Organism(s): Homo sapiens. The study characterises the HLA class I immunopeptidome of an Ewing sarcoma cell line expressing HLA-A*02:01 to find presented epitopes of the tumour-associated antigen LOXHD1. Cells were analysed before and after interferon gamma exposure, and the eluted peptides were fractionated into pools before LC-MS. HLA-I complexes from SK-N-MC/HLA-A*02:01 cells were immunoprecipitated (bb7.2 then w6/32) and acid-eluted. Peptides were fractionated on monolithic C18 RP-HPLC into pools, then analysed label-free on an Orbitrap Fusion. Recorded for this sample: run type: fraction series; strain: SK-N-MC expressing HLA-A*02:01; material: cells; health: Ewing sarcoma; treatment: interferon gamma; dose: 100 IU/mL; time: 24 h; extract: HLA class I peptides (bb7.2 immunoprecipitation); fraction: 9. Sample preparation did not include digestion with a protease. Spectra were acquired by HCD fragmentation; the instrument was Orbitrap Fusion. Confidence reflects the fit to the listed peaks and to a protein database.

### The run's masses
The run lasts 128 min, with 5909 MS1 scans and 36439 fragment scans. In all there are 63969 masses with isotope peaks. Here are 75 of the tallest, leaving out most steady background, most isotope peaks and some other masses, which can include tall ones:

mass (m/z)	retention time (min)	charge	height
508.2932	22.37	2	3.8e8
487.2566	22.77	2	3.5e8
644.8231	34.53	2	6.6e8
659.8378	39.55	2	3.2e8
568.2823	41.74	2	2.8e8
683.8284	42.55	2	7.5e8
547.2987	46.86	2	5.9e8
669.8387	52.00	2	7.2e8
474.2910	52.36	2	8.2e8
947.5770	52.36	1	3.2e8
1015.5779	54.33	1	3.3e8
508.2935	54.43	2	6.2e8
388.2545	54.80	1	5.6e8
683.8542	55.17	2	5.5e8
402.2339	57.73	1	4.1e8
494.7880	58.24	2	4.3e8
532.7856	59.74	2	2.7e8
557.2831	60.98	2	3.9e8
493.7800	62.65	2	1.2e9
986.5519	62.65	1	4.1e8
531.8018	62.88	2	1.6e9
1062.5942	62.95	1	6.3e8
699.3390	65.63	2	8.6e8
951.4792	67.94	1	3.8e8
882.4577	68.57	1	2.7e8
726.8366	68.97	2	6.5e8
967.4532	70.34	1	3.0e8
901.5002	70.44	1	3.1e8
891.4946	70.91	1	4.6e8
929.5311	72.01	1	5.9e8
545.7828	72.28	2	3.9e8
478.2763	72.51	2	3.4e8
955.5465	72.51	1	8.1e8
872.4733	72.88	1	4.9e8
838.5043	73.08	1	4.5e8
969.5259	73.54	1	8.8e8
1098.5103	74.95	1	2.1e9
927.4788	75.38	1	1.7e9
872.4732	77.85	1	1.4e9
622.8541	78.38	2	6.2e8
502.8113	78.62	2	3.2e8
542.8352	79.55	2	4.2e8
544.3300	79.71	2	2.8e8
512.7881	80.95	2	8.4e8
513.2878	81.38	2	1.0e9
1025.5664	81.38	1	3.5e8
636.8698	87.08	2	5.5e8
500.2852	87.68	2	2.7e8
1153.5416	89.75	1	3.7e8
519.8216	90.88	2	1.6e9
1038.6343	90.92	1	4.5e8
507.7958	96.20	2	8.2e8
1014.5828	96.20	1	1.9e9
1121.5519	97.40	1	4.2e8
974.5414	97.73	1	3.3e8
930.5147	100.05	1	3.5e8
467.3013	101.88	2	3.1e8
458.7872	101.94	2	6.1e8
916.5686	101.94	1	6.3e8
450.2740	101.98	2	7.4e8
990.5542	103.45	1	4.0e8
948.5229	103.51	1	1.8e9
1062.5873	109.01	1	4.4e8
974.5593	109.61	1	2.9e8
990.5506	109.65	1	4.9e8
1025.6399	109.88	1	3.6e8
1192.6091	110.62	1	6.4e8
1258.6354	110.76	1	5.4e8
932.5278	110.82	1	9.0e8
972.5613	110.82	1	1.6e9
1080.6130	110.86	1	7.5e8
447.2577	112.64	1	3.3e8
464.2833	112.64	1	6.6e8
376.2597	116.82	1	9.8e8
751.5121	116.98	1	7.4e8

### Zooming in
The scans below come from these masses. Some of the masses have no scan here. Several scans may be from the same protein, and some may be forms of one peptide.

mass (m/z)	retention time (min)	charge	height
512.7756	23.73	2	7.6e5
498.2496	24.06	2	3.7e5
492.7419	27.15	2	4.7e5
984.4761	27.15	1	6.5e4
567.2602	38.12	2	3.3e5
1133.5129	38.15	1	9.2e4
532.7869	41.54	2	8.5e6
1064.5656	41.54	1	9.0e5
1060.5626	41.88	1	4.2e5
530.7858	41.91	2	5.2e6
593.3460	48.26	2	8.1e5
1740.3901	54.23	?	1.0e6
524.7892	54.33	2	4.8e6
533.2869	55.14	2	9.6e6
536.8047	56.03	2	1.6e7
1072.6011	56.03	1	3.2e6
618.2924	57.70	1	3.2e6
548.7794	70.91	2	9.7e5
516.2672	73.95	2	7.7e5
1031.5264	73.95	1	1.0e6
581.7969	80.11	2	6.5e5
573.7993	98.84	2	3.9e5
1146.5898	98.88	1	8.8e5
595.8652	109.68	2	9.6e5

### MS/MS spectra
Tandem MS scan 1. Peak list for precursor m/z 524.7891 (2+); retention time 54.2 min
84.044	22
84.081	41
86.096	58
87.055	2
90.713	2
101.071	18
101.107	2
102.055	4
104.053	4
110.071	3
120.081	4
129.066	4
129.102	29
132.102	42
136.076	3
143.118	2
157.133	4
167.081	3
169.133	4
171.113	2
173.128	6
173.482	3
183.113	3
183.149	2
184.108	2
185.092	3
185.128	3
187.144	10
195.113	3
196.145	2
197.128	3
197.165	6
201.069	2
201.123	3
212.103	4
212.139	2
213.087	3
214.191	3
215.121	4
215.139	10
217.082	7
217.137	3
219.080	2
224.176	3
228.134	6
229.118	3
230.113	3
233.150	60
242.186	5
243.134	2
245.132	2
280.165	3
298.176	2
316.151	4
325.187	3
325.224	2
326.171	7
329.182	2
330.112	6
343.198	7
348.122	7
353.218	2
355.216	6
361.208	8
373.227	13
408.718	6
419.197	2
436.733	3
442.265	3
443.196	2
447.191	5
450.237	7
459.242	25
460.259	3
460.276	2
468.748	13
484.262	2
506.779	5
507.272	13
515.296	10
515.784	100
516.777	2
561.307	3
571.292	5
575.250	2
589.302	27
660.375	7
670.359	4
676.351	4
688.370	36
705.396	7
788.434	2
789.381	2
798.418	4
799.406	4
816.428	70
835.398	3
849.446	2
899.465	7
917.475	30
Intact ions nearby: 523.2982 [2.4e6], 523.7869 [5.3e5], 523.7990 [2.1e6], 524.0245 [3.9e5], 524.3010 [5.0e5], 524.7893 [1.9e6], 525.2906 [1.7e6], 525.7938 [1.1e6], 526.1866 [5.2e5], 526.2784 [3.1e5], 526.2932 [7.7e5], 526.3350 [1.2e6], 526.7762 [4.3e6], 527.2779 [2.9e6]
Annotation: {"y1 +L": 132.102, "y2 +T": 233.150, "y3 +Q": 361.208, "y4 +V": 460.276, "y6 +SE": 676.351, "b2 +KL": 242.186, "b3 +M": 373.227, "b4 +S": 460.259, "b5 +E": 589.302, "b6 +V": 688.370, "b7 +Q": 816.428, "b7^2": 408.718, "b8 +T": 917.475, "b8^2": 459.242, "y2-18": 215.139, "y3-18": 343.198, "y4-18": 442.265, "y7-18": 789.381, "b2-18": 224.176, "b3-18": 355.216, "b5-18": 571.292, "b6-18": 670.359, "b7-18": 798.418, "b7-17": 799.406, "b8-18": 899.465, "b8-18^2": 450.237, "a1": 101.107, "a2": 214.191, "a5": 561.307, "a6": 660.375, "a7": 788.434, "prec-18^2": 515.784, "int MS-18": 201.069, "int EV-28": 201.123, "int QT-18": 212.103, "int SE": 217.082, "int LM-28": 217.137, "int MS": 219.080, "int VQ": 228.134, "int EV": 229.118, "int QT": 230.113, "int LM": 245.132, "int SEV": 316.151, "int VQT": 329.182, "int MSE-18": 330.112, "int MSE": 348.122, "int MSEV": 447.191, "immonium E-18": 84.044, "immonium K-17": 84.081, "immonium L/I": 86.096, "immonium Q": 101.071, "immonium E": 102.055, "immonium M": 104.053}
Candidate: KLMSEVQTL
How sure: 0.99
From: Tax1-binding protein 1 (TAX1BP1, Q86VP1)

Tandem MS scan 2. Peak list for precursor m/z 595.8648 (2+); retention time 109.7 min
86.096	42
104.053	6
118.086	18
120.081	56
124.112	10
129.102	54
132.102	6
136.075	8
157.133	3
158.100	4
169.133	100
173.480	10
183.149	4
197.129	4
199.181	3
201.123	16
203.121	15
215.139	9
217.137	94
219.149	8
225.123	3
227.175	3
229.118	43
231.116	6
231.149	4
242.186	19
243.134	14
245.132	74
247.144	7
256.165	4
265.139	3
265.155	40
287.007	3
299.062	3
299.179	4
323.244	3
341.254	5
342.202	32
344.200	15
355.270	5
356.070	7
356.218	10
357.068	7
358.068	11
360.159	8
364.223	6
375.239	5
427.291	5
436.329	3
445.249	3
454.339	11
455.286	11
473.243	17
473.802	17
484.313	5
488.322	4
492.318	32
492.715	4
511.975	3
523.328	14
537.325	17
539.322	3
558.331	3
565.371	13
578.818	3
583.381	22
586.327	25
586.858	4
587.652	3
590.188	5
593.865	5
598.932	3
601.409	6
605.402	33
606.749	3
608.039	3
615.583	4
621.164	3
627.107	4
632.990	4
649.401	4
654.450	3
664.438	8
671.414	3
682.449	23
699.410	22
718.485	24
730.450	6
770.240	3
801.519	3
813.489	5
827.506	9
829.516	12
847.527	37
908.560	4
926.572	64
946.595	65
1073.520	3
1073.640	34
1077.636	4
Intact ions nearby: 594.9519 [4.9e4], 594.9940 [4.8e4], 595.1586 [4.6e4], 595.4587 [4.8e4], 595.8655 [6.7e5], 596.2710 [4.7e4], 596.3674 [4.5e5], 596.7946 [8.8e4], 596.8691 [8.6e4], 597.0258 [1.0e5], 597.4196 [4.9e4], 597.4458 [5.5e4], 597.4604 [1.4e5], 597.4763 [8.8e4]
Annotation: {"y1 +V": 118.086, "y2 +F": 265.155, "y3 +V": 364.223, "y4 +K": 492.318, "y5 +L": 605.402, "y6 +L": 718.485, "y7 +E": 847.527, "y8 +V": 946.595, "y8^2": 473.802, "y9 +M": 1077.636, "y9^2": 539.322, "b2 +LM": 245.132, "b3 +V": 344.200, "b4 +E": 473.243, "b5 +L": 586.327, "b6 +L": 699.410, "b7 +K": 827.506, "b8 +V": 926.572, "b9 +F": 1073.640, "b9^2": 537.325, "y2-18": 247.144, "y7-18": 829.516, "b8-18": 908.560, "a2": 217.137, "a4": 445.249, "a5": 558.331, "a6": 671.414, "prec-18^2": 586.858, "int LL-28": 199.181, "int VE-28": 201.123, "int MV-28": 203.121, "int EL-28": 215.139, "int EL-18": 225.123, "int LL": 227.175, "int VE": 229.118, "int MV": 231.116, "int LK": 242.186, "int EL": 243.134, "int LKV": 341.254, "int VEL": 342.202, "int LLK": 355.270, "int ELL": 356.218, "int MVE": 360.159, "int KVF": 375.239, "int LLKV": 454.339, "int VELL": 455.286, "int ELLK": 484.313, "int LKVF": 488.322, "immonium L/I": 86.096, "immonium M": 104.053, "immonium F": 120.081}
Candidate: LMVELLKVFV
How sure: 0.99
From: Centromere protein X (CENPX, A8MT69)

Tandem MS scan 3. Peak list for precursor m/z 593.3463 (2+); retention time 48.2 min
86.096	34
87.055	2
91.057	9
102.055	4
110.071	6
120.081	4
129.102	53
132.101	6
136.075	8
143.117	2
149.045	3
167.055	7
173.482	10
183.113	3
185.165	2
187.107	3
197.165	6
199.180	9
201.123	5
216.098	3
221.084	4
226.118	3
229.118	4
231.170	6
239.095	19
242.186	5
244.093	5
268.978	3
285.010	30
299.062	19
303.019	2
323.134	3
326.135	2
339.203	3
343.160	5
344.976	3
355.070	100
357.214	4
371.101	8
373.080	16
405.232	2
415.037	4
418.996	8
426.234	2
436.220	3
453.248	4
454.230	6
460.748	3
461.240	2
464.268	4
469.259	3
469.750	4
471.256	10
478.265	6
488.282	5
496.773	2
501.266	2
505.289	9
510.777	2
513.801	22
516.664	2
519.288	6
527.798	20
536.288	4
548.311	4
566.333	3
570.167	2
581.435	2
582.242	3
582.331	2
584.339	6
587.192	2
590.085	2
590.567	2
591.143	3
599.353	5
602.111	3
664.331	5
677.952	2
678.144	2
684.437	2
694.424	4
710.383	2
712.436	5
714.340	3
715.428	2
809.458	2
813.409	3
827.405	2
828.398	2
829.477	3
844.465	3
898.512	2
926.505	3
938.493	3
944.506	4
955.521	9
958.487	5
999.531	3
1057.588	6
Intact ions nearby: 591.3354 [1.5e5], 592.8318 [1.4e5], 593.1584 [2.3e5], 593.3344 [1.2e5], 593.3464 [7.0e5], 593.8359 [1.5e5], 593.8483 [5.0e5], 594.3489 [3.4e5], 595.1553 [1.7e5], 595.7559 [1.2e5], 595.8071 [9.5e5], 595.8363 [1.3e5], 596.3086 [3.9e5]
Annotation: {"y1 +L": 132.101, "y2 +V": 231.170, "y6": 715.428, "y7 +N": 829.477, "y8 +D": 944.506, "y9 +L": 1057.588, "b2 +KL": 242.186, "b3 +D": 357.214, "b4 +N": 471.256, "b5 +K": 599.353, "b6 +I": 712.436, "b8 +NE": 955.521, "b8^2": 478.265, "b9^2 +V": 527.798, "b3-18": 339.203, "b4-18": 453.248, "b4-17": 454.230, "b6-18": 694.424, "b7-17": 809.458, "b7-17^2": 405.232, "b8-17": 938.493, "b8-18^2": 469.259, "b8-17^2": 469.750, "b9-17^2": 519.288, "a6": 684.437, "prec-18^2": 584.339, "int LDN": 343.160, "immonium L/I": 86.096, "immonium N": 87.055, "immonium E": 102.055}
Candidate: KLDNKINEVL
How sure: 0.99
From: 1,25-dihydroxyvitamin D(3) 24-hydroxylase, mitochondrial (CYP24A1, Q07973)

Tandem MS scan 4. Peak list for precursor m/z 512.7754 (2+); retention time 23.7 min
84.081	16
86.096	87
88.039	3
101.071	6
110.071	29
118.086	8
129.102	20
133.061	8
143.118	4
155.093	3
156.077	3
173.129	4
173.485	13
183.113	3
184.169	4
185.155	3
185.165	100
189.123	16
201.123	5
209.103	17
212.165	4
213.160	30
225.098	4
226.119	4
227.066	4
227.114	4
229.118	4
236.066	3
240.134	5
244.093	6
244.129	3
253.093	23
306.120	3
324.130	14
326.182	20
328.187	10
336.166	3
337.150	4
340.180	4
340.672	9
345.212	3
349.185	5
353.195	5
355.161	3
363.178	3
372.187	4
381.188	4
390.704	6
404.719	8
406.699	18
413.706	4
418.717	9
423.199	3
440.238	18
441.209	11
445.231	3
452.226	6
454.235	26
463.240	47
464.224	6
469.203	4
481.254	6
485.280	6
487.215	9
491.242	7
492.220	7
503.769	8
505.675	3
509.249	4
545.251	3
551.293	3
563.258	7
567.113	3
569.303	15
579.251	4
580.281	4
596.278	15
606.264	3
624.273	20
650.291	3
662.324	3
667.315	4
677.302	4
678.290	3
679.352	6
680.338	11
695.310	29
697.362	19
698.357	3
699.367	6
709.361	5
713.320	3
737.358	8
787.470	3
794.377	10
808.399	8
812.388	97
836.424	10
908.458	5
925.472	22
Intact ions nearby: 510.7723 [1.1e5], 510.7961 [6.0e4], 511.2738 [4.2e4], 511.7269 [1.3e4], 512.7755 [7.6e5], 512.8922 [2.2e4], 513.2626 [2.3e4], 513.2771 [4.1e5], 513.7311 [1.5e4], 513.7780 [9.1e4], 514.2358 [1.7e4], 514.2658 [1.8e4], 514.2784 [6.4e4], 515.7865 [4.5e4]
Annotation: {"y1 +V": 118.086, "y2 +A": 189.123, "y3 +H": 326.182, "y4 +D": 441.209, "y5 +K": 569.303, "y6 +Q": 697.362, "y6^2": 349.185, "y7 +D": 812.388, "y7^2": 406.699, "y8 +L": 925.472, "y8^2": 463.240, "b2 +VL": 213.160, "b3 +D": 328.187, "b6 +QKD": 699.367, "b7 +H": 836.424, "b7^2": 418.717, "b8^2 +A": 454.235, "y4-18": 423.199, "y5-18": 551.293, "y6-18": 679.352, "y6-17": 680.338, "y6-18^2": 340.180, "y6-17^2": 340.672, "y7-18": 794.377, "b8-18^2": 445.231, "a2": 185.165, "prec-18^2": 503.769, "int LD-28": 201.123, "int HA": 209.103, "int DH-28": 225.098, "int LD": 229.118, "int DQ": 244.093, "int KD": 244.129, "int DH": 253.093, "int DHA": 324.130, "int DQK": 372.187, "int KDH": 381.188, "int KDHA": 452.226, "int DQKD": 487.215, "int QKDH": 509.249, "immonium K-17": 84.081, "immonium L/I": 86.096, "immonium D": 88.039, "immonium Q": 101.071, "immonium H": 110.071}
Candidate: VLDQKDHAV
How sure: 0.99
From: DnaJ homolog subfamily A member 1 (DNAJA1, P31689)

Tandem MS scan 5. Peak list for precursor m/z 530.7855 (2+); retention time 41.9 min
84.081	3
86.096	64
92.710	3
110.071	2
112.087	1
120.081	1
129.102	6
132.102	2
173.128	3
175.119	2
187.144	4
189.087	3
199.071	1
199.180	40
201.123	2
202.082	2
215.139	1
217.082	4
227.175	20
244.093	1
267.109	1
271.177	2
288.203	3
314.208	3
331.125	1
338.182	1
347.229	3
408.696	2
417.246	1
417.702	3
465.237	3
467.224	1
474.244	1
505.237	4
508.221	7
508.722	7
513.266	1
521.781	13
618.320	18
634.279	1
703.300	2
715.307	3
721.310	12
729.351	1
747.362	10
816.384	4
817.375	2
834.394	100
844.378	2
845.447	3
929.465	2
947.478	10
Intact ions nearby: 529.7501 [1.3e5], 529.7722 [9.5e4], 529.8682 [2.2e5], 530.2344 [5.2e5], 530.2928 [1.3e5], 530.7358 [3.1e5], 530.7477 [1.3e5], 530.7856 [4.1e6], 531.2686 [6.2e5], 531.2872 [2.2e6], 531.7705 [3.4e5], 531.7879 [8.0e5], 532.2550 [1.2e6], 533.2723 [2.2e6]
Annotation: {"y1 +L": 132.102, "y2 +R": 288.203, "y3 +E": 417.246, "y5 +SN": 618.320, "y6 +E": 747.362, "y7 +S": 834.394, "y7^2": 417.702, "y8 +L": 947.478, "y8^2": 474.244, "b2 +LL": 227.175, "b3 +S": 314.208, "b8": 929.465, "b8^2": 465.237, "y2-17": 271.177, "y6-18": 729.351, "y7-18": 816.384, "y7-17": 817.375, "y7-18^2": 408.696, "a2": 199.180, "prec-18^2": 521.781, "int LS-28": 173.128, "int SE-28": 189.087, "int SE-18": 199.071, "int LS": 201.123, "int SN": 202.082, "int SE": 217.082, "int NE": 244.093, "int ESN": 331.125, "immonium L/I": 86.096, "immonium R-17": 112.087}
Candidate: LLSESNERL
How sure: 0.99
From: Liprin-alpha-3 (PPFIA3, O75145) (or a close relative)

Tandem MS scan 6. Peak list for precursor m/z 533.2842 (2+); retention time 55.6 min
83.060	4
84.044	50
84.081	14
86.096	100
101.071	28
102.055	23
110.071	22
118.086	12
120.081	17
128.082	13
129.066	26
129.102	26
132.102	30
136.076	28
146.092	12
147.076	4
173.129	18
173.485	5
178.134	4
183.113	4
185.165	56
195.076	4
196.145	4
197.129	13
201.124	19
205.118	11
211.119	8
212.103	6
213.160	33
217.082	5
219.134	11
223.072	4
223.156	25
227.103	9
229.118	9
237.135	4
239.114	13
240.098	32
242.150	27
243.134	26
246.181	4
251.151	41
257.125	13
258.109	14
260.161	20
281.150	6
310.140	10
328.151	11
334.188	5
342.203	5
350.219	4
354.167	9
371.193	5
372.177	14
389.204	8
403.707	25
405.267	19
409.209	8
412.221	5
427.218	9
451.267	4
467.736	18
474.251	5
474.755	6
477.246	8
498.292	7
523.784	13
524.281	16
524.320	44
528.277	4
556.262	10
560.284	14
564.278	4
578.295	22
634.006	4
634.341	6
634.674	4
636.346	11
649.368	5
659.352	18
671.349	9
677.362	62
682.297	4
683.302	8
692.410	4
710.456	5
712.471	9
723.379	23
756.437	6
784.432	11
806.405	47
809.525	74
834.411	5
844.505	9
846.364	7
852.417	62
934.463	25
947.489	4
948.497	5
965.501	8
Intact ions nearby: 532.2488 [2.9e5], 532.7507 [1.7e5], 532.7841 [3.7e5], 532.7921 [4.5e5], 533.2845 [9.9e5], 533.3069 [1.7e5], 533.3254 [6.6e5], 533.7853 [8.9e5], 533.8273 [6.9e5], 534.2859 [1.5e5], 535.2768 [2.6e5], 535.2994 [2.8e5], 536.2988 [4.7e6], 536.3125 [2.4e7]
Annotation: {"y1 +L": 132.102, "y2 +Q": 260.161, "y3 +E": 389.204, "b2 +HL": 251.151, "b4 +PE": 477.246, "b5 +T": 578.295, "b6 +V": 677.362, "b7 +E": 806.405, "b7^2": 403.707, "b8 +Q": 934.463, "b8^2": 467.736, "y2-18": 242.150, "y2-17": 243.134, "y3-18": 371.193, "y3-17": 372.177, "b5-18": 560.284, "b6-18": 659.352, "a2": 223.156, "a6": 649.368, "prec-18^2": 524.281, "int PET-18": 310.140, "int PET": 328.151, "int PETV": 427.218, "int PETVE": 556.262, "immonium E-18": 84.044, "immonium L/I": 86.096, "immonium Q": 101.071, "immonium E": 102.055, "immonium H": 110.071}
Candidate: HLPETVEQL
How sure: 0.99
From: Peripheral plasma membrane protein CASK (CASK, O14936)

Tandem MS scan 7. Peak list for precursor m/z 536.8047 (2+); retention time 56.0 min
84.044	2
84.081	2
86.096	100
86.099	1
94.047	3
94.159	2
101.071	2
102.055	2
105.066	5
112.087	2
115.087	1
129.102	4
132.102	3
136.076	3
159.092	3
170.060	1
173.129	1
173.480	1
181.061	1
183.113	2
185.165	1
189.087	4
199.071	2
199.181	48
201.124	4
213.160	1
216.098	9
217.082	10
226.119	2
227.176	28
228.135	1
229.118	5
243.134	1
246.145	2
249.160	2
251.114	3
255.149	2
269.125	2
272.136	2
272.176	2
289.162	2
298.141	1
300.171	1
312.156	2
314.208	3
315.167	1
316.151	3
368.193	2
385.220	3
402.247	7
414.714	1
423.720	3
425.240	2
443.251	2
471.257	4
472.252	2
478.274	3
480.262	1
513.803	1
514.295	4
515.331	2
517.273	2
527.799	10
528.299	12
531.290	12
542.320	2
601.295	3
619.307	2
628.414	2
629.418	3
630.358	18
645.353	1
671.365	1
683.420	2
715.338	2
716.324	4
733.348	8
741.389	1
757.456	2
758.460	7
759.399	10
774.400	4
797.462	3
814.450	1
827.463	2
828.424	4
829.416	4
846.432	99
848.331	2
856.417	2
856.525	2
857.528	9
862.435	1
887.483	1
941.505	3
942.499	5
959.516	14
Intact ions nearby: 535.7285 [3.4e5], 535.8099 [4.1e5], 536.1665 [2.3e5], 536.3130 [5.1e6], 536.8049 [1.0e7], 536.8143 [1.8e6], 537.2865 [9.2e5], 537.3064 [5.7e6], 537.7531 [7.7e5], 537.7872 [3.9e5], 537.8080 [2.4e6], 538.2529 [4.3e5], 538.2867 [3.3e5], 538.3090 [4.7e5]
Annotation: {"y1 +L": 132.102, "y2 +N": 246.145, "y3 +R": 402.247, "y4 +E": 531.290, "y5 +V": 630.358, "y6 +E": 759.399, "y7 +S": 846.432, "y7^2": 423.720, "y8 +L": 959.516, "y8^2": 480.262, "b2 +IL": 227.176, "b3 +S": 314.208, "b4 +E": 443.251, "b5 +V": 542.320, "b6 +E": 671.365, "b7 +R": 827.463, "b8 +N": 941.505, "b8^2": 471.257, "y2-18": 228.135, "y2-17": 229.118, "y3-17": 385.220, "y6-18": 741.389, "y7-18": 828.424, "y7-18^2": 414.714, "y8-17": 942.499, "b4-18": 425.240, "a2": 199.181, "prec-18^2": 527.799, "int LS-28": 173.129, "int LS-18": 183.113, "int SE-28": 189.087, "int SE-18": 199.071, "int LS": 201.124, "int SE": 217.082, "int SEV-18": 298.141, "int SEV": 316.151, "immonium E-18": 84.044, "immonium L/I": 86.096, "immonium E": 102.055, "immonium R-17": 112.087, "prec-18^2 M+1": 528.299}
Candidate: ILSEVERNL
How sure: 0.99
From: T-complex protein 1 subunit gamma (CCT3, P49368)
Probably mixed in: SQVEILQRV/2 at m/z 536.31, with b2 216.098, b3 315.167, y4 515.331, y5 628.414, y6 757.456, y7 856.525

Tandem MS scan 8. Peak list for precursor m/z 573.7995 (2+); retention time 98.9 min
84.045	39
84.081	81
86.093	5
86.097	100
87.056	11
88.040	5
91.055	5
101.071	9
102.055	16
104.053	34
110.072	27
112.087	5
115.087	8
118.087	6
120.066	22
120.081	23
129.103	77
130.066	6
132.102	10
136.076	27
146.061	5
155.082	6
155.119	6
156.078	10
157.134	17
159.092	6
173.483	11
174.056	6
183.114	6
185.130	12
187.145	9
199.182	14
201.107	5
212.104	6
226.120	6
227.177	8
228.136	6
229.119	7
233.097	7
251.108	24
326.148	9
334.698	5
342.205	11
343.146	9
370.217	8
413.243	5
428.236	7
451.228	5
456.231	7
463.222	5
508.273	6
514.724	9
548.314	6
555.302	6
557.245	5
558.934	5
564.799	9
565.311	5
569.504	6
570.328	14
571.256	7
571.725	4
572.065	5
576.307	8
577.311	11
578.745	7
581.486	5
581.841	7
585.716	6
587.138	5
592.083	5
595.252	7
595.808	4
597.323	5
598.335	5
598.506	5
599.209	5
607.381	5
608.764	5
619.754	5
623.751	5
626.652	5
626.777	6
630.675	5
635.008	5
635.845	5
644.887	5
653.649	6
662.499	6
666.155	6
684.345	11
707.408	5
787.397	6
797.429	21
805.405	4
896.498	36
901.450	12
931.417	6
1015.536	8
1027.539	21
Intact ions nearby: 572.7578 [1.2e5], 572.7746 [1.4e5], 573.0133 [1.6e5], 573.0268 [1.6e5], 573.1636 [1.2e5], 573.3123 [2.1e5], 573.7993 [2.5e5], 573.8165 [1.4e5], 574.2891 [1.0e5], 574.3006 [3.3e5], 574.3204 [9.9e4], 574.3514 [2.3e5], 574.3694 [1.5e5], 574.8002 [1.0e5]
Annotation: {"y1 +T": 120.066, "y2 +M": 251.108, "y6": 577.311, "y8 +PM": 805.405, "b2 +LL": 227.177, "b3 +D": 342.205, "b7": 684.345, "b8 +I": 797.429, "b9 +V": 896.498, "b10 +M": 1027.539, "y1-18": 102.055, "y2-18": 233.097, "y8-18": 787.397, "a2": 199.182, "prec-18^2": 564.799, "int GGI": 228.136, "int PMGG": 343.146, "int PMGGI": 456.231, "int PMGGIV": 555.302, "immonium L/I": 86.097, "immonium D": 88.040, "immonium M": 104.053}
Candidate: LLDPMGGIVMT
How sure: 0.99
From: T-complex protein 1 subunit gamma (CCT3, P49368)

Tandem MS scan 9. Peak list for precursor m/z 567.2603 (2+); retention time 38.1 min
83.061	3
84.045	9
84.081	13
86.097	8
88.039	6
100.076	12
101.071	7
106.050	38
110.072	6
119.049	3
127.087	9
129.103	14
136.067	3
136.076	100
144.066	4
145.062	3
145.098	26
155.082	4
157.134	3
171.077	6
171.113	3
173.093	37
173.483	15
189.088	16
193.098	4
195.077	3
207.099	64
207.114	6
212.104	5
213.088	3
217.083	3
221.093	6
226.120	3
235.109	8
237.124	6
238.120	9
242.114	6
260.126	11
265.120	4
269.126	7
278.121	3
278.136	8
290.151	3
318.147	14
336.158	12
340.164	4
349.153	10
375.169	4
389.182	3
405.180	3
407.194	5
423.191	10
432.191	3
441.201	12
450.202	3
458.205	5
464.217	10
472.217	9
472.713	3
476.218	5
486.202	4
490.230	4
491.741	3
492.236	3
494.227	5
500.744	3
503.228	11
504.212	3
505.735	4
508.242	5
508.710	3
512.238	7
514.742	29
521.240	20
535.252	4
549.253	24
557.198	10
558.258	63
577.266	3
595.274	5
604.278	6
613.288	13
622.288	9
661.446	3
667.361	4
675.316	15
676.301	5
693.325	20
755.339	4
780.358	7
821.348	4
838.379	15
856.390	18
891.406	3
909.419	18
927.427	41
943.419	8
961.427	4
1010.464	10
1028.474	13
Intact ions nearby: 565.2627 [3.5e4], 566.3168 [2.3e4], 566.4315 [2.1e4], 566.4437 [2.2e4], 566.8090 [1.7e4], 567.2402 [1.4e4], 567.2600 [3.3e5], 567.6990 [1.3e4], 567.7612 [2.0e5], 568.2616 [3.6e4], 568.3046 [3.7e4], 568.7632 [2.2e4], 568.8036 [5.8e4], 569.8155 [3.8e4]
Annotation: {"y1 +S": 106.050, "y2 +T": 207.099, "y3 +A": 278.136, "y4 +Y": 441.201, "y5 +A": 512.238, "y6 +T": 613.288, "y9 +YGQ": 961.427, "b2 +AT": 173.093, "b3 +Y": 336.158, "b5 +GQ": 521.240, "b6 +T": 622.288, "b7 +A": 693.325, "b8 +Y": 856.390, "b9 +A": 927.427, "b10 +T": 1028.474, "y1-18": 88.039, "y2-18": 189.088, "y3-18": 260.126, "y4-18": 423.191, "y5-18": 494.227, "y6-18": 595.274, "y8-18": 780.358, "y9-18": 943.419, "b2-18": 155.082, "b3-18": 318.147, "b4-18": 375.169, "b5-18": 503.228, "b5-17": 504.212, "b6-18": 604.278, "b7-18": 675.316, "b7-17": 676.301, "b8-18": 838.379, "b9-18": 909.419, "b10-18": 1010.464, "a2": 145.098, "prec-18^2": 558.258, "int YG-28": 193.098, "int AY-28": 207.114, "int YG": 221.093, "int AY": 235.109, "int TY-28": 237.124, "int TY": 265.120, "int YGQ": 349.153, "int TAYA": 407.194, "int TYGQ": 450.202, "int QTAY": 464.217, "immonium Q-17": 84.045, "immonium Q": 101.071, "immonium Y": 136.076}
Candidate: ATYGQTAYATS
How sure: 0.99
From: RNA-binding protein EWS (EWSR1, Q01844)

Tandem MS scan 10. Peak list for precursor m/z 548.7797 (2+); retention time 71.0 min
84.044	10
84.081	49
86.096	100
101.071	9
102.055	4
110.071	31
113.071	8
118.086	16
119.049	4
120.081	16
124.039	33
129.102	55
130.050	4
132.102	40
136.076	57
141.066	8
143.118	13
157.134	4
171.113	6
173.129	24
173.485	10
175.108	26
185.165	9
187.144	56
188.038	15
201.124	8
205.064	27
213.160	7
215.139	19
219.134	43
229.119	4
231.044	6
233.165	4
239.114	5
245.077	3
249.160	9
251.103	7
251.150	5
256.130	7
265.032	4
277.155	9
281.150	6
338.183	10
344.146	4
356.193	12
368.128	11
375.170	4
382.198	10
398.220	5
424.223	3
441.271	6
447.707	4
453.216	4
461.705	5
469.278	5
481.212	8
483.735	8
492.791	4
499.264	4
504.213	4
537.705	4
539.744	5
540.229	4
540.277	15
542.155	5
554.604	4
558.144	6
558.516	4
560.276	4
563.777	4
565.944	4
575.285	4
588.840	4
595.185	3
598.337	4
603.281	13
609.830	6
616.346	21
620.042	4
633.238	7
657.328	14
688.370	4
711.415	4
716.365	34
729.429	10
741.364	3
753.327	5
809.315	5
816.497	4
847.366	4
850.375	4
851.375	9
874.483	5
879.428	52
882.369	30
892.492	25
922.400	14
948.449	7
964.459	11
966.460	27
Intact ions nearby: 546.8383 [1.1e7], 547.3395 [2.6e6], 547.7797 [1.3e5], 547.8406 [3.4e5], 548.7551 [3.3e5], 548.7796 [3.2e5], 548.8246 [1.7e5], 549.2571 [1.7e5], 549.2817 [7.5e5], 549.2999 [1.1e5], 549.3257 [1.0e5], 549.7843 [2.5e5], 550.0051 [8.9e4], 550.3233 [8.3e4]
Annotation: {"y1 +V": 118.086, "y2 +T": 219.134, "y3 +H": 356.193, "y4 +L": 469.278, "y5 +F": 616.346, "y6 +I": 729.429, "y7 +Y": 892.492, "b2 +GM[Oxidation]": 205.064, "b3 +Y": 368.128, "b4 +I": 481.212, "b6 +FL": 741.364, "y2-18": 201.124, "y3-18": 338.183, "y5-18": 598.337, "y6-18": 711.415, "y7-18": 874.483, "b2-64": 141.066, "a4": 453.216, "int FLH": 398.220, "int YIF": 424.223, "int FLHT": 499.264, "immonium L/I": 86.096, "immonium H": 110.071, "immonium F": 120.081, "immonium Y": 136.076}
Candidate: GM[Oxidation]YIFLHTV
How sure: 0.99
From: ORM1-like protein 3 (ORMDL3, Q8N138)
Probably mixed in: KMDEVLYSI/2 at m/z 549.28, with y1 132.102, b3 375.170, y3 382.198, b4 504.213, b5 603.281, b6 716.365, b7 879.428, b8 966.460

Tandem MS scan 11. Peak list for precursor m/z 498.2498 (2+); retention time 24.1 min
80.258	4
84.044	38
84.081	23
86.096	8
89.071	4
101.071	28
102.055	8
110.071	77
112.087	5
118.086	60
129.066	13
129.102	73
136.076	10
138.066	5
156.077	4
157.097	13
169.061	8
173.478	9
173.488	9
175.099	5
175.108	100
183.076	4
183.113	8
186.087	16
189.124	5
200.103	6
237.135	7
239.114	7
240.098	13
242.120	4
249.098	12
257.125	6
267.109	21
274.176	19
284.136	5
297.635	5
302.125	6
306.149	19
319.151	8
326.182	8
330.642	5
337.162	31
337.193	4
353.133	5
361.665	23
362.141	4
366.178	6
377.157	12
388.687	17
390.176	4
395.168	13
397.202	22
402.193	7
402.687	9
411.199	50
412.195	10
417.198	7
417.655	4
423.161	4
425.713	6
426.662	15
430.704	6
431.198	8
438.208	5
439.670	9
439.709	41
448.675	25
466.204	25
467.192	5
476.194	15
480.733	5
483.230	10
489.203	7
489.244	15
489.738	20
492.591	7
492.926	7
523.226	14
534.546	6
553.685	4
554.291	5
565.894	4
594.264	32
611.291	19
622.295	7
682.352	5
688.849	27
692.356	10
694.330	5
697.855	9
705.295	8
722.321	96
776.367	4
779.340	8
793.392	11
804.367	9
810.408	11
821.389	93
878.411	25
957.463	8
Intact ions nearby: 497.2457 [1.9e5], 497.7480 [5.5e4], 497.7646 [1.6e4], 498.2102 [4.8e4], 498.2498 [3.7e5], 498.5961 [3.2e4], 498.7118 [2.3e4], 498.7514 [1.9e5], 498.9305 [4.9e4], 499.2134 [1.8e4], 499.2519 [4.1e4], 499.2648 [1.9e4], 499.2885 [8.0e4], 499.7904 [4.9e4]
Annotation: {"y1 +V": 118.086, "y2 +G": 175.108, "y3 +V": 274.176, "b2 +AQ": 200.103, "b3 +H": 337.162, "b4 +E": 466.204, "b5 +Q": 594.264, "b5^2": 297.635, "b6 +Q": 722.321, "b6^2": 361.665, "b7 +V": 821.389, "b7^2": 411.199, "b8 +G": 878.411, "b8^2": 439.709, "y2-18": 157.097, "b2-17": 183.076, "b3-18": 319.151, "b6-17": 705.295, "b7-17": 804.367, "b7-18^2": 402.193, "b7-17^2": 402.687, "b8-18^2": 430.704, "b8-17^2": 431.198, "a4": 438.208, "a6": 694.330, "a7": 793.392, "prec-18^2": 489.244, "prec-17^2": 489.738, "int HE-28": 239.114, "int HE-18": 249.098, "int QQ": 257.125, "int HE": 267.109, "int QHE-18": 377.157, "int QHE": 395.168, "int QHEQ": 523.226, "immonium E-18": 84.044, "immonium Q": 101.071, "immonium E": 102.055, "immonium H": 110.071}
Candidate: AQHEQQVGV
How sure: 0.99
From: 5-oxoprolinase (OPLAH, O14841)

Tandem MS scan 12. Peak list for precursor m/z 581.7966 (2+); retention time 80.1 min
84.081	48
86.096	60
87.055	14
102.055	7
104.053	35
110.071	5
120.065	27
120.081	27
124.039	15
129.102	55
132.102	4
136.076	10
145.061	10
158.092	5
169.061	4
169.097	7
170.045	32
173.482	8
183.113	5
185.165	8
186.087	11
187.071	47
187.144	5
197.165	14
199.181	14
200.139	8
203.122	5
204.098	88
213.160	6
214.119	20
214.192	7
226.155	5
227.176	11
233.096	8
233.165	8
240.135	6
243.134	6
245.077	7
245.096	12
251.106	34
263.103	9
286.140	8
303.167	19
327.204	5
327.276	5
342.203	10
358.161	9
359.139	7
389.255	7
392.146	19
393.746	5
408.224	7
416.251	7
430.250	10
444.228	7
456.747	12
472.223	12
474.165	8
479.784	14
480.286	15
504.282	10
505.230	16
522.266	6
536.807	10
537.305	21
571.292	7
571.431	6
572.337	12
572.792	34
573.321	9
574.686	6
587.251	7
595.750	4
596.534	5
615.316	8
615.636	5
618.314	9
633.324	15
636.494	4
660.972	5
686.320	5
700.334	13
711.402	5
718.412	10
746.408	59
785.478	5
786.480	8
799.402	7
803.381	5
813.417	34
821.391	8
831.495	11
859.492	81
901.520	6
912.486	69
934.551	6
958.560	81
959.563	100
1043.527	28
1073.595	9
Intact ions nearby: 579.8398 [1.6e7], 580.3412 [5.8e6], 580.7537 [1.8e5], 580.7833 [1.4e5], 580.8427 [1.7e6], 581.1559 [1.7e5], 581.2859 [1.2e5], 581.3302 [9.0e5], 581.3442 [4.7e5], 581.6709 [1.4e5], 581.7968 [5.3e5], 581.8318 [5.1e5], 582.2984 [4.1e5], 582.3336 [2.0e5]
Compared with scan 8, the neutral mass is about 15.99 Da heavier. Shared peaks include that scan's b2, b3, y1 and y2. Moved by the same mass: scan 8's b7 to 700.334, b8 to 813.417, b9 to 912.486, b10 to 1043.527, y8 to 821.391.
Annotation: {"y1 +T": 120.065, "y2 +M": 251.106, "y8": 821.391, "b2 +LL": 227.176, "b3 +D": 342.203, "b7": 700.334, "b8 +I": 813.417, "b9 +V": 912.486, "b10 +M": 1043.527, "y1-18": 102.055, "y2-18": 233.096, "y8-18": 803.381, "a2": 199.181, "prec-18^2": 572.792, "int GGIV": 327.204, "int PM[Oxidation]GG": 359.139, "int PM[Oxidation]GGI": 472.223, "int PM[Oxidation]GGIV": 571.292, "immonium L/I": 86.096, "immonium M": 104.053}
Candidate: LLDPM[Oxidation]GGIVMT
How sure: 0.99
From: T-complex protein 1 subunit gamma (CCT3, P49368)

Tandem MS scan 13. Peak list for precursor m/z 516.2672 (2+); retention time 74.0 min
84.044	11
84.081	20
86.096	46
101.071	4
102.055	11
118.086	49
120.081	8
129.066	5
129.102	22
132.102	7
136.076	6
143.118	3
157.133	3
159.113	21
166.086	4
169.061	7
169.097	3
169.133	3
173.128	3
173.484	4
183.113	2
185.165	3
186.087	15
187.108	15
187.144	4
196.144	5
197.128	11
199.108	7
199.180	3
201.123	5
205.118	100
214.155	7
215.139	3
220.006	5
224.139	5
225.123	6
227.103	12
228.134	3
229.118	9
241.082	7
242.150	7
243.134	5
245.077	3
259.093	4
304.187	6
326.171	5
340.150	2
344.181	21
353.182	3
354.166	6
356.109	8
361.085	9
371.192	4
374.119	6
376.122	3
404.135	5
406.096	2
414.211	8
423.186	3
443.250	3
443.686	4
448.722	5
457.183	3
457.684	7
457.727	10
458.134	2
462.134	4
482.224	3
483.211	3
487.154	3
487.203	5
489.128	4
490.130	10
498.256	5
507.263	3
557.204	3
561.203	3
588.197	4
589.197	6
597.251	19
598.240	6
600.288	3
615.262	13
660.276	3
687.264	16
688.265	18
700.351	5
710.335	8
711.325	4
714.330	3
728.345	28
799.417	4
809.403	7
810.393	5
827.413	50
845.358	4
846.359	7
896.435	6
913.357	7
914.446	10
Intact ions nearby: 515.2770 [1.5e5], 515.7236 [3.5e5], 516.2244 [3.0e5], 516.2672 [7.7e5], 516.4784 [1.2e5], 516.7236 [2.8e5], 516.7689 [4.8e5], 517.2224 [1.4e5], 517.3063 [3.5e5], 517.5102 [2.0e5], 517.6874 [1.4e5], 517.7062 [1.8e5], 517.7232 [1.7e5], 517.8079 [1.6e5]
Annotation: {"y1 +V": 118.086, "y2 +S": 205.118, "y3 +V": 304.187, "b2 +QL": 242.150, "b3 +E": 371.192, "b5 +ED": 615.262, "b6 +I": 728.345, "b7 +V": 827.413, "b8 +S": 914.446, "y2-18": 187.108, "b2-18": 224.139, "b2-17": 225.123, "b3-18": 353.182, "b3-17": 354.166, "b4-18": 482.224, "b4-17": 483.211, "b5-18": 597.251, "b5-17": 598.240, "b6-18": 710.335, "b6-17": 711.325, "b7-18": 809.403, "b7-17": 810.393, "b8-18": 896.435, "a1": 101.071, "a2": 214.155, "a6": 700.351, "a7": 799.417, "prec-18^2": 507.263, "int DI-28": 201.123, "int LE-28": 215.139, "int DI": 229.118, "int EE-18": 241.082, "int LE": 243.134, "int ED": 245.077, "int EE": 259.093, "int EED-18": 356.109, "int EED": 374.119, "int LEED": 487.203, "immonium E-18": 84.044, "immonium L/I": 86.096, "immonium E": 102.055}
Candidate: QLEEDIVSV
How sure: 0.99
From: Tax1-binding protein 1 (TAX1BP1, Q86VP1)

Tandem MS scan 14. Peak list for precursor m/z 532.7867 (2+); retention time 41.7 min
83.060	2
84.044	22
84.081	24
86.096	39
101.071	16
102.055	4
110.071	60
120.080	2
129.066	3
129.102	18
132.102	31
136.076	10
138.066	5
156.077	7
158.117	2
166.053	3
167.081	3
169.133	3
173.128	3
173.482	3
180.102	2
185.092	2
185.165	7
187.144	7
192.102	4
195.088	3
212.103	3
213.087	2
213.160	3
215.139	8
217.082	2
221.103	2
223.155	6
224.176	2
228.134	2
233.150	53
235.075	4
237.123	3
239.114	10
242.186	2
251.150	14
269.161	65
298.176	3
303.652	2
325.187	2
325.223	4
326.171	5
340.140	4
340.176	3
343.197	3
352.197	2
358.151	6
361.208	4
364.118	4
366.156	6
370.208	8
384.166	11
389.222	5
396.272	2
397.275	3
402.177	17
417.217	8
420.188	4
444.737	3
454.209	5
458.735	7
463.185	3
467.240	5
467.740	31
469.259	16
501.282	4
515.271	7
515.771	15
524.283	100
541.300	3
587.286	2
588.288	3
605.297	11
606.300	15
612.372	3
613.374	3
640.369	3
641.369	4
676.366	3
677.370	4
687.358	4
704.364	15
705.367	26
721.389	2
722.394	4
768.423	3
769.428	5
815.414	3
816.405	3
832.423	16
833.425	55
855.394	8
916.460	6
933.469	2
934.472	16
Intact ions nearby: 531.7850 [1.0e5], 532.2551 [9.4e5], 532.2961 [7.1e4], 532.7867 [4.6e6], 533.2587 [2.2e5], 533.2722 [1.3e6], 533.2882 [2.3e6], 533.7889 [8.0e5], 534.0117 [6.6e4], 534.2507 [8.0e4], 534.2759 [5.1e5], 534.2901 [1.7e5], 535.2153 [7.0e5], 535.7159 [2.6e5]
Relative to scan 1, this peptide measures about 16.00 Da heavier. Shared peaks include scan 1's b2, y1, y2 and y3. Shifted by that mass: scan 1's b3 to 389.222, b5 to 605.297, b6 to 704.364, b7 to 832.423, b8 to 933.469.
Annotation: {"y1 +L": 132.102, "y2 +T": 233.150, "y3 +Q": 361.208, "b2 +KL": 242.186, "b3 +M[Oxidation]": 389.222, "b5 +SE": 605.297, "b6 +V": 704.364, "b7 +Q": 832.423, "b8 +T": 933.469, "b8^2": 467.240, "y2-18": 215.139, "y3-18": 343.197, "b2-18": 224.176, "b3-64": 325.223, "b5-64": 541.300, "b5-18": 587.286, "b6-64": 640.369, "b7-64": 768.423, "a6": 676.366, "int M[Oxidation]SE": 364.118, "int M[Oxidation]SEV": 463.185, "immonium E-18": 84.044, "immonium K-17": 84.081, "immonium L/I": 86.096, "immonium Q": 101.071, "immonium E": 102.055}
Candidate: KLM[Oxidation]SEVQTL
How sure: 0.99
From: Tax1-binding protein 1 (TAX1BP1, Q86VP1)

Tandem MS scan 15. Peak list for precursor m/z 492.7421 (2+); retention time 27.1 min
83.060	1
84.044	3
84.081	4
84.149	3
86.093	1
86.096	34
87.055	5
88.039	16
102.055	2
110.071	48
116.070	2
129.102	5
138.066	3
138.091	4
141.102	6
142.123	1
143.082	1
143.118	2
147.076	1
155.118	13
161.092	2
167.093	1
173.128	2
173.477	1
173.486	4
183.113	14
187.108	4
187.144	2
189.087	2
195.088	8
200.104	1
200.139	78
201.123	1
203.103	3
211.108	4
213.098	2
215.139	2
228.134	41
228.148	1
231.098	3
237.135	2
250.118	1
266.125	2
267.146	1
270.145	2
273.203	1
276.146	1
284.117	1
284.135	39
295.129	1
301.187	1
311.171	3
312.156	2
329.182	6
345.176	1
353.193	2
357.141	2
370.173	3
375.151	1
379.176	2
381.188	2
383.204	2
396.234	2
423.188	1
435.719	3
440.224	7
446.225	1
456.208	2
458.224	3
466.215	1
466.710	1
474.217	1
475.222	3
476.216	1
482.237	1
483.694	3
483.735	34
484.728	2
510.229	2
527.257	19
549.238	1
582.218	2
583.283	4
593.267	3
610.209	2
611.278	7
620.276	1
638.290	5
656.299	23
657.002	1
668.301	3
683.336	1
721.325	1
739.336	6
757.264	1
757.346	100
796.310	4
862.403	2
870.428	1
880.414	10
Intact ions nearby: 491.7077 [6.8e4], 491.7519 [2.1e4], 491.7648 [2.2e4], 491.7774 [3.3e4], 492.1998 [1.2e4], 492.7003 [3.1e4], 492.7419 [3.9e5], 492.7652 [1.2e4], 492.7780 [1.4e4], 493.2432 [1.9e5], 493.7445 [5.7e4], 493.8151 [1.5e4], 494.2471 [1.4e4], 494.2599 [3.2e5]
Annotation: {"y2 +GA": 147.076, "y3 +H": 284.135, "y4 +V": 383.204, "y5 +G": 440.224, "y6 +S": 527.257, "y7 +E": 656.299, "y8 +T": 757.346, "y8^2": 379.176, "y9 +L": 870.428, "y9^2": 435.719, "b2 +NL": 228.134, "b3 +T": 329.182, "b4 +E": 458.224, "y3-18": 266.125, "y7-18": 638.290, "y8-18": 739.336, "y8-18^2": 370.173, "b2-17": 211.108, "b3-18": 311.171, "b3-17": 312.156, "b7-18": 683.336, "a1": 87.055, "a2": 200.139, "a3": 301.187, "prec-18^2": 483.735, "int HG-28": 167.093, "int LT-28": 187.144, "int HG": 195.088, "int TE-28": 203.103, "int LT": 215.139, "int TE": 231.098, "int VH": 237.135, "int TESG": 375.151, "int SGVH": 381.188, "immonium E-18": 84.044, "immonium L/I": 86.096, "immonium E": 102.055, "immonium H": 110.071}
Candidate: NLTESGVHGA
How sure: 0.99
From: Liprin-alpha-3 (PPFIA3, O75145)

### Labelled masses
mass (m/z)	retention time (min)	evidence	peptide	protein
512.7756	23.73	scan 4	VLDQKDHAV	DNAJA1
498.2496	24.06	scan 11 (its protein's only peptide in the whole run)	AQHEQQVGV	OPLAH (rests on one peptide)
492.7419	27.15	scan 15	NLTESGVHGA	PPFIA3
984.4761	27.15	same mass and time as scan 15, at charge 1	NLTESGVHGA	PPFIA3
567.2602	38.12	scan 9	ATYGQTAYATS	EWSR1
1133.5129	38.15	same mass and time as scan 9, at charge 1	ATYGQTAYATS	EWSR1
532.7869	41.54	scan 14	KLM[Oxidation]SEVQTL	TAX1BP1
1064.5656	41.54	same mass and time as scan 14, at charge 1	KLM[Oxidation]SEVQTL	TAX1BP1
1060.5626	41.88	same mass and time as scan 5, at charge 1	LLSESNERL	PPFIA3 (or a close relative)
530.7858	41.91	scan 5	LLSESNERL	PPFIA3 (or a close relative)
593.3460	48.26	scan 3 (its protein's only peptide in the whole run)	KLDNKINEVL	CYP24A1 (rests on one peptide)
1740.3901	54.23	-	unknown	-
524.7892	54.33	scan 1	KLMSEVQTL	TAX1BP1
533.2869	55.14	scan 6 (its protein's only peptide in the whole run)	HLPETVEQL	CASK (rests on one peptide)
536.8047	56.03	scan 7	ILSEVERNL	CCT3
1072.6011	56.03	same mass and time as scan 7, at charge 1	ILSEVERNL	CCT3
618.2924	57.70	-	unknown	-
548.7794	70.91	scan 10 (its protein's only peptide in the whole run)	GM[Oxidation]YIFLHTV	ORMDL3 (rests on one peptide)
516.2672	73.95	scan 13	QLEEDIVSV	TAX1BP1
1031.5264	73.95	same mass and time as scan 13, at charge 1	QLEEDIVSV	TAX1BP1
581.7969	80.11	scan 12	LLDPM[Oxidation]GGIVMT	CCT3
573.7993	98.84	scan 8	LLDPMGGIVMT	CCT3
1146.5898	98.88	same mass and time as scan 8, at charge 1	LLDPMGGIVMT	CCT3
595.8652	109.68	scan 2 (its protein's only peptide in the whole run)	LMVELLKVFV	CENPX (rests on one peptide)

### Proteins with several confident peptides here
- Scans 1, 13 and 14: 2 peptides of Tax1-binding protein 1 (TAX1BP1, Q86VP1). These scans cover residues 233-241 and 296-304 of its 789 residues.
- Scans 5 and 15: 2 peptides of Liprin-alpha-3 (PPFIA3, O75145). These scans cover residues 437-445 and 1061-1070 of its 1194 residues. 1 of the peptides could also come from a close relative.
- Scans 7, 8 and 12: 2 peptides of T-complex protein 1 subunit gamma (CCT3, P49368). These scans cover residues 50-60 and 383-391 of its 545 residues.